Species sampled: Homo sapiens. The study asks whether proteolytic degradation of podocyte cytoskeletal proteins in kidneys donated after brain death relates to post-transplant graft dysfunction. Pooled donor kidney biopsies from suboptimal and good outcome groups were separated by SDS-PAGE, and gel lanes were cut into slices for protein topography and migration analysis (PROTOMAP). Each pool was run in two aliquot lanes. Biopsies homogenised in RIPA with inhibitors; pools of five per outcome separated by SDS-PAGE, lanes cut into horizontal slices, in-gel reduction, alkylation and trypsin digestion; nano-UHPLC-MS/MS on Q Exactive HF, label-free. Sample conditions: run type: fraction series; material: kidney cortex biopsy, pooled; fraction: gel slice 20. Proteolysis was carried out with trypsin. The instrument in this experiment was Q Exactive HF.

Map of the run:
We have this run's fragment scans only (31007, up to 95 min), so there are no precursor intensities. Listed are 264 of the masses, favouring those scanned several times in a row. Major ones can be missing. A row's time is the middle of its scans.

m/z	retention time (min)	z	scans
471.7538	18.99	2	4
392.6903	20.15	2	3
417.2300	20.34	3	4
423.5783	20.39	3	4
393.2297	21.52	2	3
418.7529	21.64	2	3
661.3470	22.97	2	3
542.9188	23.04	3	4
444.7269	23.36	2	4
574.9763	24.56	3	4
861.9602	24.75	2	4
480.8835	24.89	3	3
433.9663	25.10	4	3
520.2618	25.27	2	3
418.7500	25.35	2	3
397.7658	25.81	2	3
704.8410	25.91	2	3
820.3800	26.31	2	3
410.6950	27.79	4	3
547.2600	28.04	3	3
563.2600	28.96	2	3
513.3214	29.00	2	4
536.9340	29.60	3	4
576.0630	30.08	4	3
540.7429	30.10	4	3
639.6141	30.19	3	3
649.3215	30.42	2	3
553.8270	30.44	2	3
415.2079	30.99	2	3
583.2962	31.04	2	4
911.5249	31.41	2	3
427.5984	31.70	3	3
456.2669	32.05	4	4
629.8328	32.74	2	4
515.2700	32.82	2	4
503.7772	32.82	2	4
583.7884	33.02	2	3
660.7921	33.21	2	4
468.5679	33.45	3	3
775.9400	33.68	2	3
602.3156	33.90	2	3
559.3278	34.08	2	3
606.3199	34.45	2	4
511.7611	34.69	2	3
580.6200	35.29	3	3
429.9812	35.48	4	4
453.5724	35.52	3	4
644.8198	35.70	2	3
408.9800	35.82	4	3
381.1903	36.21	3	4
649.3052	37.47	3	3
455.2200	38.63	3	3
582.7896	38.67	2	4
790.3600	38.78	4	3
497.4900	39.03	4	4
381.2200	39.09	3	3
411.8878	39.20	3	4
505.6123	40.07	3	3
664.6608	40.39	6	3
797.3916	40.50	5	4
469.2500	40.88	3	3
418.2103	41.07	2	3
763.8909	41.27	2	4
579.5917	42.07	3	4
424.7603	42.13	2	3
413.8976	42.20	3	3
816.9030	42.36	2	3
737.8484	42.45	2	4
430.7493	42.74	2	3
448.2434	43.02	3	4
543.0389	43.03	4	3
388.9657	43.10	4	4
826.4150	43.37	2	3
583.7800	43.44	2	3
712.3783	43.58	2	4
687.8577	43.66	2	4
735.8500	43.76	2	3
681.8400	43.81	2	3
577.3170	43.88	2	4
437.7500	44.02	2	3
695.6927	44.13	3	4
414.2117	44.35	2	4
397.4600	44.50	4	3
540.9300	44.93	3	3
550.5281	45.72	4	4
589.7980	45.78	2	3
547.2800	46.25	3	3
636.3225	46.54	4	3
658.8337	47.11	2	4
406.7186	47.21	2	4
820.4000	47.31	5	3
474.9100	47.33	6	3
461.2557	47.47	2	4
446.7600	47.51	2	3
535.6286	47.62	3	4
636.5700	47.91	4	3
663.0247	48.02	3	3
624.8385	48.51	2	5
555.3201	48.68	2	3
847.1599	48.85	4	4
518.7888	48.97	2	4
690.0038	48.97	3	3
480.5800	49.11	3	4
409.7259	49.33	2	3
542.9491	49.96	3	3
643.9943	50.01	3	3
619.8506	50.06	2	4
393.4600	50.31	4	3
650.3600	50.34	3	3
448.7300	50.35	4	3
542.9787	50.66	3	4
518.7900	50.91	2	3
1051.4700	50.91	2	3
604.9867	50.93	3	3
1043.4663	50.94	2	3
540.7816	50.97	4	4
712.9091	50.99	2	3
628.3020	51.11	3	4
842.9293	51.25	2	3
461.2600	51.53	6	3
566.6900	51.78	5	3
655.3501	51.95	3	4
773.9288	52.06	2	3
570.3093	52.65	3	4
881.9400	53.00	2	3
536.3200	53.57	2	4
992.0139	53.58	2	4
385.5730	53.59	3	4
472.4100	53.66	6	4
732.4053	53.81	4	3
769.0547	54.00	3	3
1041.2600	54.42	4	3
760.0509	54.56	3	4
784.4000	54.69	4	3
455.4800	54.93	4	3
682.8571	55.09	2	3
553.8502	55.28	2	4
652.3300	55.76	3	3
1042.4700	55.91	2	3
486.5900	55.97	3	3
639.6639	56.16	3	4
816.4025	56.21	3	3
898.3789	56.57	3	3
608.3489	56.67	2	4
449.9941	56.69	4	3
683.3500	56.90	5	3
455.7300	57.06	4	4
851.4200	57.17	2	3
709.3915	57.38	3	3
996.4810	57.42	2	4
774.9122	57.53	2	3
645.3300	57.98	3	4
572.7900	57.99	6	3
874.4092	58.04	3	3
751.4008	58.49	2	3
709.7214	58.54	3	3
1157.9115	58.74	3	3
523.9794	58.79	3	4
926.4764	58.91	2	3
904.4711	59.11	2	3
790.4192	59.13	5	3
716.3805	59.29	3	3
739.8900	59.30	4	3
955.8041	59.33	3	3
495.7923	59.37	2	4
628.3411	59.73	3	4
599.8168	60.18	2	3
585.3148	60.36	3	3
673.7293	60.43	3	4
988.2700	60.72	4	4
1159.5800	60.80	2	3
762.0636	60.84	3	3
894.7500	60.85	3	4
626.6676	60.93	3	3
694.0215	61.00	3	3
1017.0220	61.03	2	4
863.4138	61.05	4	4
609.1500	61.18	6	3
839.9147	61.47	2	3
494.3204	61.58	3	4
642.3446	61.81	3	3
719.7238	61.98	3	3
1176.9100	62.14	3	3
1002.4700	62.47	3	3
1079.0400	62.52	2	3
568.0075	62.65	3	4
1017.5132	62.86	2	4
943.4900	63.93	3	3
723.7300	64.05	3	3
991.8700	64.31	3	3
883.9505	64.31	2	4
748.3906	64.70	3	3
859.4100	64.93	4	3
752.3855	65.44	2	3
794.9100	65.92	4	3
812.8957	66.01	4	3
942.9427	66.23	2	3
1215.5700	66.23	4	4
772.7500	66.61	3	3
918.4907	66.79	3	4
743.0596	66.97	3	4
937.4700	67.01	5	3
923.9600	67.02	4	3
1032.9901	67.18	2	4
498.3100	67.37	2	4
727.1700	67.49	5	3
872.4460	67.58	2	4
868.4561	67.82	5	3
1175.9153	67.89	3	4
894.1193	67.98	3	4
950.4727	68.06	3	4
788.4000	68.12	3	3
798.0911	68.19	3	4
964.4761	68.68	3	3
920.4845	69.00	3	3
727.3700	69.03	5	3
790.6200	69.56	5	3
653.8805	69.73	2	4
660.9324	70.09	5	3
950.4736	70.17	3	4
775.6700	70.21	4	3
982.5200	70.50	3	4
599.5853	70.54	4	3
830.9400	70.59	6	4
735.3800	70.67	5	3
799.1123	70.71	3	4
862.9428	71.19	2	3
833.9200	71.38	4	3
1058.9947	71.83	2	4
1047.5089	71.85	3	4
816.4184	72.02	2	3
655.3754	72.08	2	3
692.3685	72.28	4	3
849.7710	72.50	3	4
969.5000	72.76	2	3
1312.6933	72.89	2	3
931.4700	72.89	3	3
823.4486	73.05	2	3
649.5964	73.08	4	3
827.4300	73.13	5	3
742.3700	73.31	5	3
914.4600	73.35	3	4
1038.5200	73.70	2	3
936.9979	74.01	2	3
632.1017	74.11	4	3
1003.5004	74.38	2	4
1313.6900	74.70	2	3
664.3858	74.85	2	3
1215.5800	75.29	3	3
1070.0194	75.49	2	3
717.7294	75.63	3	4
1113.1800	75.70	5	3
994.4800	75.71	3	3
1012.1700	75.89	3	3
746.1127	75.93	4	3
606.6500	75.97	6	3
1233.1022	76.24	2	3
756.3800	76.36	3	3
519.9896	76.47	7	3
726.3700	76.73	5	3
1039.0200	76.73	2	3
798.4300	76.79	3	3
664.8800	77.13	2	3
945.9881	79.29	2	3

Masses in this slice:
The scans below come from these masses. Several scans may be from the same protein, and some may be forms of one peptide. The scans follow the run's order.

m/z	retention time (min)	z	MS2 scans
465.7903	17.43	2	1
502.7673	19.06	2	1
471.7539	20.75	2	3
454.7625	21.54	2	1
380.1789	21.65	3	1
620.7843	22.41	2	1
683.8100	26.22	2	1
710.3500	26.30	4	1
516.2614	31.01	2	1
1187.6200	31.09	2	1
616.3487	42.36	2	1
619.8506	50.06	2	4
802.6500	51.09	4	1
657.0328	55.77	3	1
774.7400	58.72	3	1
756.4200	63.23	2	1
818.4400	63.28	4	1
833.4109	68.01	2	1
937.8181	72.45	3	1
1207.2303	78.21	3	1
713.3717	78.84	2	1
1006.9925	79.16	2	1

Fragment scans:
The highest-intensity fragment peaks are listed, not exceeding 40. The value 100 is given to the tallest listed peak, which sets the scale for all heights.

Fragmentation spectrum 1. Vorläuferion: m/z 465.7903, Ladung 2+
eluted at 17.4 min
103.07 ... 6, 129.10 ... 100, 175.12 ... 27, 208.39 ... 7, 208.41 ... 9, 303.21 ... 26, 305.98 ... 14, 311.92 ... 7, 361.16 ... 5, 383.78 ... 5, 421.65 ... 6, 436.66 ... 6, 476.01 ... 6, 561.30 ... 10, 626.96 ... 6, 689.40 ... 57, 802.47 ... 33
Best match: KLEAVSKR 99%
Fragment ions: y1 (175.12), y2 (303.21), y6 (689.40), y7 (802.47)

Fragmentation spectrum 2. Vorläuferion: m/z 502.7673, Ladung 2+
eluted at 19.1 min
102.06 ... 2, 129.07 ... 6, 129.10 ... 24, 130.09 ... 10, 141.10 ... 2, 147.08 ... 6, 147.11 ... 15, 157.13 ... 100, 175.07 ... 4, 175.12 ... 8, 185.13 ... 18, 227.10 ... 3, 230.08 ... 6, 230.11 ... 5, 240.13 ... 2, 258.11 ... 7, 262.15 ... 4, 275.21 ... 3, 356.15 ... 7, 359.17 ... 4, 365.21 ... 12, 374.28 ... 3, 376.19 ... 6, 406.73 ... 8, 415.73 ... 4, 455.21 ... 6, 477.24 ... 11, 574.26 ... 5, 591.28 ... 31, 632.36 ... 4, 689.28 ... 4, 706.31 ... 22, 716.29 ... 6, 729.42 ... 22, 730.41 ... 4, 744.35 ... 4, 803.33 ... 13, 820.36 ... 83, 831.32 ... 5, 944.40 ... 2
Best match: SSTPEEVKK 99%
Fragment ions: y1 (147.11), y2 (275.21), y3 (374.28), y5 (632.36), y6 (729.42), y6 2+ (365.21), y7 2+ (415.73), b2 (175.07), y1-H2O (129.10), y1-NH3 (130.09), y7-H2O 2+ (406.73), b3-H2O (258.11), a2 (147.08), PEE internal (356.15), PEEV internal (455.21), E immonium (102.06)
Likely co-fragmented peptide: AINDNTNSR (2+, m/z 502.74): y1 (175.12), b2 (185.13), y2 (262.15), y3 (376.19), y4 (477.24), y5 (591.28), y6 (706.31), y7 (820.36)

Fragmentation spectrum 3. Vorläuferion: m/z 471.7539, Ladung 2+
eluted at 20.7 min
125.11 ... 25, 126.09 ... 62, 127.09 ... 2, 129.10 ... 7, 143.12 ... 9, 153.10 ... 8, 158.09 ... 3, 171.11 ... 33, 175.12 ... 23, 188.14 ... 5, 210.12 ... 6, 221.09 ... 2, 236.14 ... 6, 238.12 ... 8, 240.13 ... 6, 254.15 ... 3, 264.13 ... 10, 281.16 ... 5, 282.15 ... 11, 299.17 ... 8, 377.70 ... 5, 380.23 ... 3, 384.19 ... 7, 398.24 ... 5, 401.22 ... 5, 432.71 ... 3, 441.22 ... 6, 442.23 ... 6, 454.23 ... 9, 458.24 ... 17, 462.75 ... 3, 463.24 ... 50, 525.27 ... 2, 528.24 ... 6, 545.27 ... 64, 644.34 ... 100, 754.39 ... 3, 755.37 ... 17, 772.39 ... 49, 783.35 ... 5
Best match: GLAGDKEPR 95%
Fragment ions: y1 (175.12), y3 (401.22), y5 (644.34), y7 (772.39), b2 (171.11), b4 (299.17), y1-NH3 (158.09), y3-NH3 (384.19), y7-H2O (754.39), y7-NH3 (755.37), y7-H2O 2+ (377.70), b2-H2O (153.10), b4-H2O (281.16), b6-NH3 (525.27), a2 (143.12), precursor-H2O 2+ (462.75), precursor-NH3 2+ (463.24)

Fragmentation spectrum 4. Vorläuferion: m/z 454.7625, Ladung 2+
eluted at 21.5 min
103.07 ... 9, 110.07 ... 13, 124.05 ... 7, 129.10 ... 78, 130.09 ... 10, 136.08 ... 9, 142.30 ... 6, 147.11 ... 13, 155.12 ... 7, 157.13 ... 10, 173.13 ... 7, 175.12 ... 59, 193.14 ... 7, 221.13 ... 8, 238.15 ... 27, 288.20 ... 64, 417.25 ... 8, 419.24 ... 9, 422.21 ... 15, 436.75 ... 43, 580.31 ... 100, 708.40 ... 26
Best match: SLKYIER 70% or KSIYEIR 10%
Fragment ions (top candidate): y1 (175.12), y3 (417.25), y4 (580.31), y5 (708.40), a2 (173.13), Y immonium (136.08)

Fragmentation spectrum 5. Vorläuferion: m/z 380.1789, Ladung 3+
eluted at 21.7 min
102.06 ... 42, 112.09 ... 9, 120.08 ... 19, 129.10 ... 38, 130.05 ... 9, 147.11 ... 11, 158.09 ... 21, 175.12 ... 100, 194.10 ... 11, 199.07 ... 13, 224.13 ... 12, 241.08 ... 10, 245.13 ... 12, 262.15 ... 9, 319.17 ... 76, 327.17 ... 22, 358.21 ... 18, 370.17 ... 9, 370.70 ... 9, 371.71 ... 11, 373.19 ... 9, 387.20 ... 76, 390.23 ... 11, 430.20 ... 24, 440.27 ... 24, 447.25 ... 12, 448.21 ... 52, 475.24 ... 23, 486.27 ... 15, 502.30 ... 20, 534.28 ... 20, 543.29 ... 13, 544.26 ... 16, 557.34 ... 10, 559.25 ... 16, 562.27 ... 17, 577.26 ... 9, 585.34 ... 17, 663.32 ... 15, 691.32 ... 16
Best match: GRGFGSEEGSR 99%
Fragment ions: y1 (175.12), y2 (262.15), y3 (319.17), y4 (448.21), y5 (577.26), b5 (475.24), b6 (562.27), b7 (691.32), y1-NH3 (158.09), y2-NH3 (245.13), y4-H2O (430.20), y5-H2O (559.25), b6-H2O (544.26), a5 (447.25), a6 (534.28), a7 (663.32), E immonium (102.06), R-NH3 immonium (112.09), F immonium (120.08)

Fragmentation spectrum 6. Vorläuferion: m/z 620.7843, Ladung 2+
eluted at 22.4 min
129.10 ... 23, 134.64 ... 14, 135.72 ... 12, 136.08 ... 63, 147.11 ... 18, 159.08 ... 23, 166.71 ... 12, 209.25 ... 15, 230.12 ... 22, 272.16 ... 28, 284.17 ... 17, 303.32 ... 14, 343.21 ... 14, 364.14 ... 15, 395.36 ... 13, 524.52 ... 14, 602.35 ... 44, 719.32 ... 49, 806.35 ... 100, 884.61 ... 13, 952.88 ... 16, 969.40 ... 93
Best match: TGIYSSTSC[Carbamidomethyl]HK 99%
Fragment ions: y1 (147.11), y2 (284.17), y6 (719.32), y7 (806.35), y8 (969.40), b2 (159.08), b3 (272.16), y1-H2O (129.10), Y immonium (136.08)

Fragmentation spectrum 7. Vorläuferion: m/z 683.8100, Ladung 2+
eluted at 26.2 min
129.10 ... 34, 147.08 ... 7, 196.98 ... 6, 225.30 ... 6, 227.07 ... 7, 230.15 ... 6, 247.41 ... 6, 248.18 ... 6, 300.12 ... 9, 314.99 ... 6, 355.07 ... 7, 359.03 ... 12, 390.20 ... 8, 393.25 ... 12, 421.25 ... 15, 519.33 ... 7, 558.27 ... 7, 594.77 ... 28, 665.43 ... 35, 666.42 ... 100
Best match: no confident match

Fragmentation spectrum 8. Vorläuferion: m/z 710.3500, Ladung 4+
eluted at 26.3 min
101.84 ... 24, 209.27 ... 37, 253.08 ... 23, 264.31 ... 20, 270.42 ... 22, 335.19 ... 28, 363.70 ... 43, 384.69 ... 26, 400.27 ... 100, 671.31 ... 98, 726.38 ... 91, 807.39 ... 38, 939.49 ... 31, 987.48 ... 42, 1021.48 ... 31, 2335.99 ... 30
Best match: QRQEEPPPGPQ[Deamidated]RPDQSAAAAGPGDPKR 65% or QRQEEPPPGPQRPDQ[Deamidated]SAAAAGPGDPKR 5% or QRQEEPPPGPQR[Deamidated]PDQSAAAAGPGDPKR 5%
Fragment ions (top candidate): y3 (400.27), y6 2+ (335.19), y7 (726.38), y7 2+ (363.70), y10 (939.49), y20 2+ (987.48), b5 (671.31), b6 2+ (384.69), b14 2+ (807.39), b19 2+ (1021.48)

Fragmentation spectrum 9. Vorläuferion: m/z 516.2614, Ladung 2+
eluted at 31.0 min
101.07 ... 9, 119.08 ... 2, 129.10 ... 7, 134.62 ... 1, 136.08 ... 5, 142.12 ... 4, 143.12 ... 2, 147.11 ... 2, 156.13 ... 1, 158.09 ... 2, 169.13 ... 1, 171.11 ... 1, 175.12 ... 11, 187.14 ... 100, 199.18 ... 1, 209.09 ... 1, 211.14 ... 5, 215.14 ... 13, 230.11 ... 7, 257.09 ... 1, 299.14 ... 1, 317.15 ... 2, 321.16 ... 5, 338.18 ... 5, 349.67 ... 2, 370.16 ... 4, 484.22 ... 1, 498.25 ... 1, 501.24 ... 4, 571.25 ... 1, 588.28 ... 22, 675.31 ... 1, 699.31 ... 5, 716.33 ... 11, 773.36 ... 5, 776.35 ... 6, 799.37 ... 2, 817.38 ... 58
Best match: TITQSYYR 99%
Fragment ions: y1 (175.12), y2 (338.18), y3 (501.24), y4 (588.28), y5 (716.33), y6 (817.38), b2 (215.14), y1-NH3 (158.09), y2-NH3 (321.16), y3-NH3 (484.22), y4-NH3 (571.25), y5-NH3 (699.31), y5-H2O 2+ (349.67), y6-H2O (799.37), a2 (187.14), TQ internal (230.11), TQS internal (317.15), Q immonium (101.07), Y immonium (136.08)

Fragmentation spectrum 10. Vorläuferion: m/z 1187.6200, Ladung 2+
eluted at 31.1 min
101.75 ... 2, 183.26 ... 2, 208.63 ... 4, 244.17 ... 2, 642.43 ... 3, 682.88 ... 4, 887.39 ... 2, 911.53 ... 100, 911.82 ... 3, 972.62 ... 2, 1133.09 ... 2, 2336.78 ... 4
Best match: no confident match

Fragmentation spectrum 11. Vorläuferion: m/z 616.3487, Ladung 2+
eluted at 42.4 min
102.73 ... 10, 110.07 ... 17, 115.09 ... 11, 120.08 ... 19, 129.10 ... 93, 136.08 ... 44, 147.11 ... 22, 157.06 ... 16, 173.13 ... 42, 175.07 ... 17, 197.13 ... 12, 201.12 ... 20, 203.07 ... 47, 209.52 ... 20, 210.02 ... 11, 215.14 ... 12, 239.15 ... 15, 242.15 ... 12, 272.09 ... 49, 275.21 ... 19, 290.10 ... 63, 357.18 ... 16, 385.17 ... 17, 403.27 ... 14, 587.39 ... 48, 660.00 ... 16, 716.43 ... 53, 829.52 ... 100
Best match: SDSILEAIQKK 99%
Fragment ions: y1 (147.11), y2 (275.21), y3 (403.27), y5 (587.39), y6 (716.43), y7 (829.52), b2 (203.07), b3 (290.10), y1-H2O (129.10), b3-H2O (272.09), b4-H2O (385.17), a2 (175.07), SI-CO internal (173.13), SI internal (201.12), IQ internal (242.15)

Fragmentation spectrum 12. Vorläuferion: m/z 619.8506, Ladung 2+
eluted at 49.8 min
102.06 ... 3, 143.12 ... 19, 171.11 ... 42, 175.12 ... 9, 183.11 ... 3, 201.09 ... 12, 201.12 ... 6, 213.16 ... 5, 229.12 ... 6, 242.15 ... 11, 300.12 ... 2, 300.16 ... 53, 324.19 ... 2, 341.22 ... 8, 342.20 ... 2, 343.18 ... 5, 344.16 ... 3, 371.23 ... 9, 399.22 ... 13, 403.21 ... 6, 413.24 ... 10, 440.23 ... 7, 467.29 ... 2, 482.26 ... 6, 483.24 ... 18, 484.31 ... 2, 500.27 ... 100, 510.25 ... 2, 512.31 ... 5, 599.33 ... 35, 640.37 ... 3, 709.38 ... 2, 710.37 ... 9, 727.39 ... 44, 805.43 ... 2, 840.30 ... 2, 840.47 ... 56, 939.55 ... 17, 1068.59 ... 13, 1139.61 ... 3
Best match: VAEVLQVPPMR 99%
Fragment ions: y1 (175.12), y3 (403.21), y4 (500.27), y5 (599.33), y6 (727.39), y7 (840.47), y8 (939.55), y9 (1068.59), b2 (171.11), b3 (300.16), b4 (399.22), b5 (512.31), b6 (640.37), y4-H2O (482.26), y4-NH3 (483.24), a2 (143.12), a4 (371.23), a5 (484.31), AE internal (201.09), EV-CO internal (201.12), VL internal (213.16), EV internal (229.12), LQ internal (242.15), EVL-H2O internal (324.19), VLQ internal (341.22), EVL internal (342.20), AEVL internal (413.24), E immonium (102.06)

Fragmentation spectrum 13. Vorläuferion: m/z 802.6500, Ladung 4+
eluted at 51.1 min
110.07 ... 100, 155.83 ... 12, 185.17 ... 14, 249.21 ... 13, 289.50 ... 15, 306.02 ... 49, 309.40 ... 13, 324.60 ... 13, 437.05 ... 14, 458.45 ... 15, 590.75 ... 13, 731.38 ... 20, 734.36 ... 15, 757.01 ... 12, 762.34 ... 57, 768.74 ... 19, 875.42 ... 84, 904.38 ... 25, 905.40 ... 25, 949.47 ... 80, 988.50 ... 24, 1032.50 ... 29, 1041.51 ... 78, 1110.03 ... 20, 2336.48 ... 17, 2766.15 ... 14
Best match: AREEAMTDLPAGDRLTGIPSHILNSSPSDR at M+1 60%
Fragment ions: y7 (762.34), y8 (875.42), y9 (988.50), b8 (904.38), b18 2+ (949.47), b20 2+ (1041.51), b21 2+ (1110.03), y14-H2O 2+ (731.38), b20-H2O 2+ (1032.50), H immonium (110.07)

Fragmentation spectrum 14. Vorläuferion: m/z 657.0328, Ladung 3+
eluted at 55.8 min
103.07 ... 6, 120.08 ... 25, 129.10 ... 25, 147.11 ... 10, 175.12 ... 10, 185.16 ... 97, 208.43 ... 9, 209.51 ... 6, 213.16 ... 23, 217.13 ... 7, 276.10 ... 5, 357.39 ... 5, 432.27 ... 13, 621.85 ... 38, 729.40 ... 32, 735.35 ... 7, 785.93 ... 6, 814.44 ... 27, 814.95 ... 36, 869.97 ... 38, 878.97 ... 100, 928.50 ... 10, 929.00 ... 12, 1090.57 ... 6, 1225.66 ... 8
Best match: IVEGISQPIWLVSDTRR 99%
Fragment ions: y1 (175.12), y3 (432.27), y10 2+ (621.85), y12 2+ (729.40), y13 2+ (785.93), y14 2+ (814.44), y15 2+ (878.97), y16 2+ (928.50), b2 (213.16), y10-NH3 (1225.66), y15-H2O 2+ (869.97), a2 (185.16), y14 2+ isotope (814.95), y16 2+ isotope (929.00)

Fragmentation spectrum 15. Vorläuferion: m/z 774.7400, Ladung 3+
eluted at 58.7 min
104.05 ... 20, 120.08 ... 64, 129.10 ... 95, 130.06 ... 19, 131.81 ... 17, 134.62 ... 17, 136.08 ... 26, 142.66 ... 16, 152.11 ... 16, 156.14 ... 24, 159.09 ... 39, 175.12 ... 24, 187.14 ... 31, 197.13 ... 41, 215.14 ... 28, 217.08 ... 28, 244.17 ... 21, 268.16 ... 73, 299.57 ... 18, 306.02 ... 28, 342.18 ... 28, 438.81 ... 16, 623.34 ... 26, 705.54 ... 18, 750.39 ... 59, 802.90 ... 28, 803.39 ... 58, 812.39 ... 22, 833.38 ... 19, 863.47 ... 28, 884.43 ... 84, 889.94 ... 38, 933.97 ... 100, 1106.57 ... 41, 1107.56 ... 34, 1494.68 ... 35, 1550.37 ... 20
Best match: GVNAIVYMIDAADREKIEASR at M+1 90%
Fragment ions: y1 (175.12), y11 2+ (623.34), y14 2+ (802.90), y15 2+ (884.43), y16 2+ (933.97), b4 (342.18), a2 (129.10), M immonium (104.05), Y immonium (136.08), y14 2+ isotope (803.39)

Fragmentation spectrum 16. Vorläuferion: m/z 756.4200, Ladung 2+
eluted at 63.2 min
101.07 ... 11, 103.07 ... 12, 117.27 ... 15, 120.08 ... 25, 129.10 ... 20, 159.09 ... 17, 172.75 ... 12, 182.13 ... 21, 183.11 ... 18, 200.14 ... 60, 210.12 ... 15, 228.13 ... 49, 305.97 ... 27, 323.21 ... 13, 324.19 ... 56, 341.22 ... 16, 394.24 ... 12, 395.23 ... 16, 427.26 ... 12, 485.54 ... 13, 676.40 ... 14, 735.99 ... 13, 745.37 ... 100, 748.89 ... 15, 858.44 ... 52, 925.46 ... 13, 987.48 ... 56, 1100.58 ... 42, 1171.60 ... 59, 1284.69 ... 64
Best match: QVLALELPEALC[Carbamidomethyl]R 99%
Fragment ions: y6 (745.37), y7 (858.44), y8 (987.48), y9 (1100.58), y10 (1171.60), y11 (1284.69), b2 (228.13), b3 (341.22), b2-H2O (210.12), b3-H2O (323.21), b3-NH3 (324.19), b4-H2O (394.24), b4-NH3 (395.23), a1 (101.07), a2 (200.14)

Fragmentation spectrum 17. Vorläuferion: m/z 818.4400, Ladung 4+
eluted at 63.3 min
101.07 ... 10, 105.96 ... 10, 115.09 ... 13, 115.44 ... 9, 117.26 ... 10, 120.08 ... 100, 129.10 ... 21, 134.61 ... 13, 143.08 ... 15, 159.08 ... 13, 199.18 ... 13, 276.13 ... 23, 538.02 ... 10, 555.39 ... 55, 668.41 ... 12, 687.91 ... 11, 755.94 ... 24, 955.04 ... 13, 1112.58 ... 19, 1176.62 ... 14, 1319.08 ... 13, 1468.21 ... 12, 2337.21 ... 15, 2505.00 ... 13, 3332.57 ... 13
Best match: AAFQSLLDAQADEAVLDHPDLKHIDPVVLK at M+2 60%
Fragment ions: y5 (555.39), y13 2+ (755.94), y17 2+ (955.04), y20 2+ (1112.58), y21 2+ (1176.62), b2 (143.08), y1-H2O (129.10), a2 (115.09), FQ internal (276.13), Q immonium (101.07), F immonium (120.08)

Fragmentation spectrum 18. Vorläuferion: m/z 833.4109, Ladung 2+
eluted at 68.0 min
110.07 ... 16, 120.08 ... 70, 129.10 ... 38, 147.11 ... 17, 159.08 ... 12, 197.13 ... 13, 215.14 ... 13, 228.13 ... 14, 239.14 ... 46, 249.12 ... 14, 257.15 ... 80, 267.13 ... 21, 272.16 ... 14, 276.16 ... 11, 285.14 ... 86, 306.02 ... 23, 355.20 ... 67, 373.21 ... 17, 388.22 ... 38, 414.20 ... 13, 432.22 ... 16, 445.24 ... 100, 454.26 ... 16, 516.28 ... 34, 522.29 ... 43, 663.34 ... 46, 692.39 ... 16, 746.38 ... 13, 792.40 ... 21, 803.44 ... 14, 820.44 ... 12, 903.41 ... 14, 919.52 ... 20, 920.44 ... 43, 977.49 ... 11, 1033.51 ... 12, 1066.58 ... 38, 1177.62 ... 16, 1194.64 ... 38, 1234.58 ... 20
Best match: [Acetyl]-ELFSNLQEFAGPSGK 75%
Fragment ions: y1 (147.11), y4 (388.22), y5 (445.24), y6 (516.28), y7 (663.34), y8 (792.40), y9 (920.44), b2 (285.14), b3 (432.22), b6 (746.38), y1-H2O (129.10), y9-NH3 (903.41), b2-H2O (267.13), b3-H2O (414.20), a2 (257.15), F immonium (120.08)

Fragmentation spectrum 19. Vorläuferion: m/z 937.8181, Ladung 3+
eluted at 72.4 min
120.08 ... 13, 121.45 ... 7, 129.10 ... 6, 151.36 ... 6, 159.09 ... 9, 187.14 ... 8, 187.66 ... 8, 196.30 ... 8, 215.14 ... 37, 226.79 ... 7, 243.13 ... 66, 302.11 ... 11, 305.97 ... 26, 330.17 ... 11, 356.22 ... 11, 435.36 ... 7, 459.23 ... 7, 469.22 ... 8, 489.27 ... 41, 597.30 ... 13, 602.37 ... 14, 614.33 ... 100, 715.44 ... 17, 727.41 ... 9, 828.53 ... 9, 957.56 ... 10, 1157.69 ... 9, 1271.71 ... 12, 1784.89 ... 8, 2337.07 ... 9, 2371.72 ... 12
Best match: IELFC[Carbamidomethyl]TEYQNNKNSLEILLGSIGR 90%
Fragment ions: y5 (489.27), y6 (602.37), y7 (715.44), y8 (828.53), y9 (957.56), y11 (1157.69), b2 (243.13), b3 (356.22), a2 (215.14), SLE internal (330.17), F immonium (120.08)

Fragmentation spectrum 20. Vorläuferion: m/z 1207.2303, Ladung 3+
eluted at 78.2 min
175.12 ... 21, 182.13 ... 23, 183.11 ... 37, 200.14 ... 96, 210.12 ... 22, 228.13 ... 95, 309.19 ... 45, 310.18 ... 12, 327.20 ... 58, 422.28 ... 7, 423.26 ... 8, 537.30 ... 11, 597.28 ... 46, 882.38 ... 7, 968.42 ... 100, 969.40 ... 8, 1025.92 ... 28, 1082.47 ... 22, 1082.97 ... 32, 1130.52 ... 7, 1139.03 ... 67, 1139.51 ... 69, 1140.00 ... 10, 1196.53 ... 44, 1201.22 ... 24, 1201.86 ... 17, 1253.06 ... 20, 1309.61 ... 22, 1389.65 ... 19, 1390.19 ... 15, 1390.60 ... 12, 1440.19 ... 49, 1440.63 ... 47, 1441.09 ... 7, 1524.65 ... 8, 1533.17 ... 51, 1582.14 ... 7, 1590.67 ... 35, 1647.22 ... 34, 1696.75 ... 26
Best match: QVVIDGETC[Carbamidomethyl]LLDILDTAGQEEYSAMRDQYMR 99%
Fragment ions: y1 (175.12), y4 (597.28), y14 2+ (882.38), y16 2+ (968.42), y17 2+ (1025.92), y18 2+ (1082.47), y19 2+ (1139.03), y20 2+ (1196.53), y21 2+ (1253.06), y22 2+ (1309.61), y23 2+ (1389.65), y26 2+ (1533.17), y27 2+ (1590.67), y28 2+ (1647.22), y29 2+ (1696.75), b2 (228.13), b3 (327.20), y9-H2O (1139.51), y19-NH3 2+ (1130.52), y26-NH3 2+ (1524.65), b2-H2O (210.12), b3-H2O (309.19), b3-NH3 (310.18), b4-H2O (422.28), b4-NH3 (423.26), b5-H2O (537.30), a2 (200.14), precursor-H2O 3+ (1201.22), y18 2+ isotope (1082.97)

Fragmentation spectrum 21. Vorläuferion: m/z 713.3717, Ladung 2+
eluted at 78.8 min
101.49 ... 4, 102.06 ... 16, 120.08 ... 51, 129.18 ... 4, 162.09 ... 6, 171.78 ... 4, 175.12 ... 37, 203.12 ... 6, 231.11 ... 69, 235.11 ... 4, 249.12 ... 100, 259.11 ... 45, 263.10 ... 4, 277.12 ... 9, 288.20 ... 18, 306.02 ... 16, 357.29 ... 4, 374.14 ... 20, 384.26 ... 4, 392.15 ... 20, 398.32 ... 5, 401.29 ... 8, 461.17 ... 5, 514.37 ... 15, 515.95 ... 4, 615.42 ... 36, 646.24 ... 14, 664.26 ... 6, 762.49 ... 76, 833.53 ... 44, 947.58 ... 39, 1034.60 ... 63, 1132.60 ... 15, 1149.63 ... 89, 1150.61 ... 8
Best match: [Acetyl]-SFDSNAFTLLLR 85%
Fragment ions: y1 (175.12), y2 (288.20), y3 (401.29), y4 (514.37), y5 (615.42), y6 (762.49), y7 (833.53), y8 (947.58), y9 (1034.60), y10 (1149.63), b2 (277.12), b3 (392.15), b6 (664.26), y3-NH3 (384.26), y10-NH3 (1132.60), b2-H2O (259.11), b3-H2O (374.14), b4-H2O (461.17), b6-H2O (646.24), a1 (102.06), a2 (249.12), FD-CO internal (235.11), FD internal (263.10), F immonium (120.08)

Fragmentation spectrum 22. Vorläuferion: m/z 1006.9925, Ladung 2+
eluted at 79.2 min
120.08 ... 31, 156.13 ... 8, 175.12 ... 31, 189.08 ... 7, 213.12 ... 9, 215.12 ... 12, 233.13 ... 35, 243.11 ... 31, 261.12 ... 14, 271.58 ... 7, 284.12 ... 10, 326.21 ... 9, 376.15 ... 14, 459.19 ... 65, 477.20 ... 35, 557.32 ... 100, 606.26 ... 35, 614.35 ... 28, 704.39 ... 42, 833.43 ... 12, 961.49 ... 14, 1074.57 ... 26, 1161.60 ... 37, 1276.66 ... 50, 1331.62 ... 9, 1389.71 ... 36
Best match: [Acetyl]-AFDTFLDSLQEFPWVR 90%
Fragment ions: y1 (175.12), y4 (557.32), y5 (704.39), y6 (833.43), y7 (961.49), y8 (1074.57), y9 (1161.60), y11 (1389.71), b2 (261.12), b3 (376.15), b4 (477.20), b2-H2O (243.11), b4-H2O (459.19), b5-H2O (606.26), a2 (233.13), F immonium (120.08)

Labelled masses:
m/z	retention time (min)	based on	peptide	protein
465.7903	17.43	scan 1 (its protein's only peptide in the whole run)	KLEAVSKR	MATN1 (rests on one peptide)
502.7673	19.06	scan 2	SSTPEEVKK	CFL1
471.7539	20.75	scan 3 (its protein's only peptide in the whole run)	GLAGDKEPR	MARCHF9 (rests on one peptide)
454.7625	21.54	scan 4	SLKYIER (uncertain)	-
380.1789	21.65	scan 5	GRGFGSEEGSR	RBM8A
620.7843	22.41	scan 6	TGIYSSTSC[Carbamidomethyl]HK	CTSH
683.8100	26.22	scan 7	unknown	-
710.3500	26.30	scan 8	QRQEEPPPGPQ[Deamidated]RPDQSAAAAGPGDPKR (uncertain)	TRIR, if the peptide is right
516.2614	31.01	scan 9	TITQSYYR	RAB43 (or a close relative)
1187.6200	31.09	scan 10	unknown	-
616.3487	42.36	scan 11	SDSILEAIQKK	NDUFV2
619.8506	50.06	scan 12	VAEVLQVPPMR	NDUFV2
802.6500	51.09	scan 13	AREEAMTDLPAGDRLTGIPSHILNSSPSDR at M+1 (uncertain)	CRADD, if the peptide is right
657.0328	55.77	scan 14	IVEGISQPIWLVSDTRR	PMVK
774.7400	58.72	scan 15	GVNAIVYMIDAADREKIEASR at M+1	ARL8B
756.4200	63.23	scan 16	QVLALELPEALC[Carbamidomethyl]R	PDF
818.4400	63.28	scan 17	AAFQSLLDAQADEAVLDHPDLKHIDPVVLK at M+2 (uncertain)	COMMD3, if the peptide is right
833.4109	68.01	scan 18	[Acetyl]-ELFSNLQEFAGPSGK (uncertain)	TMT1A, if the peptide is right
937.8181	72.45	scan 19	IELFC[Carbamidomethyl]TEYQNNKNSLEILLGSIGR	COMMD3
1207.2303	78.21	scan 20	QVVIDGETC[Carbamidomethyl]LLDILDTAGQEEYSAMRDQYMR	HRAS (or a close relative)
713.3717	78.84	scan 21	[Acetyl]-SFDSNAFTLLLR	COMMD3
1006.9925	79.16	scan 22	[Acetyl]-AFDTFLDSLQEFPWVR	CRADD

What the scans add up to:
- Scans 11 and 12: 2 peptides of NADH dehydrogenase [ubiquinone] flavoprotein 2, mitochondrial (NDUFV2, P19404). These scans cover residues 101-111 and 145-155 of its 249 residues.
- Scans 19 and 21: 2 peptides of COMM domain-containing protein 3 (COMMD3, Q9UBI1). These scans cover residues 19-30 and 97-120 of its 195 residues. Scan 17 may belong here too.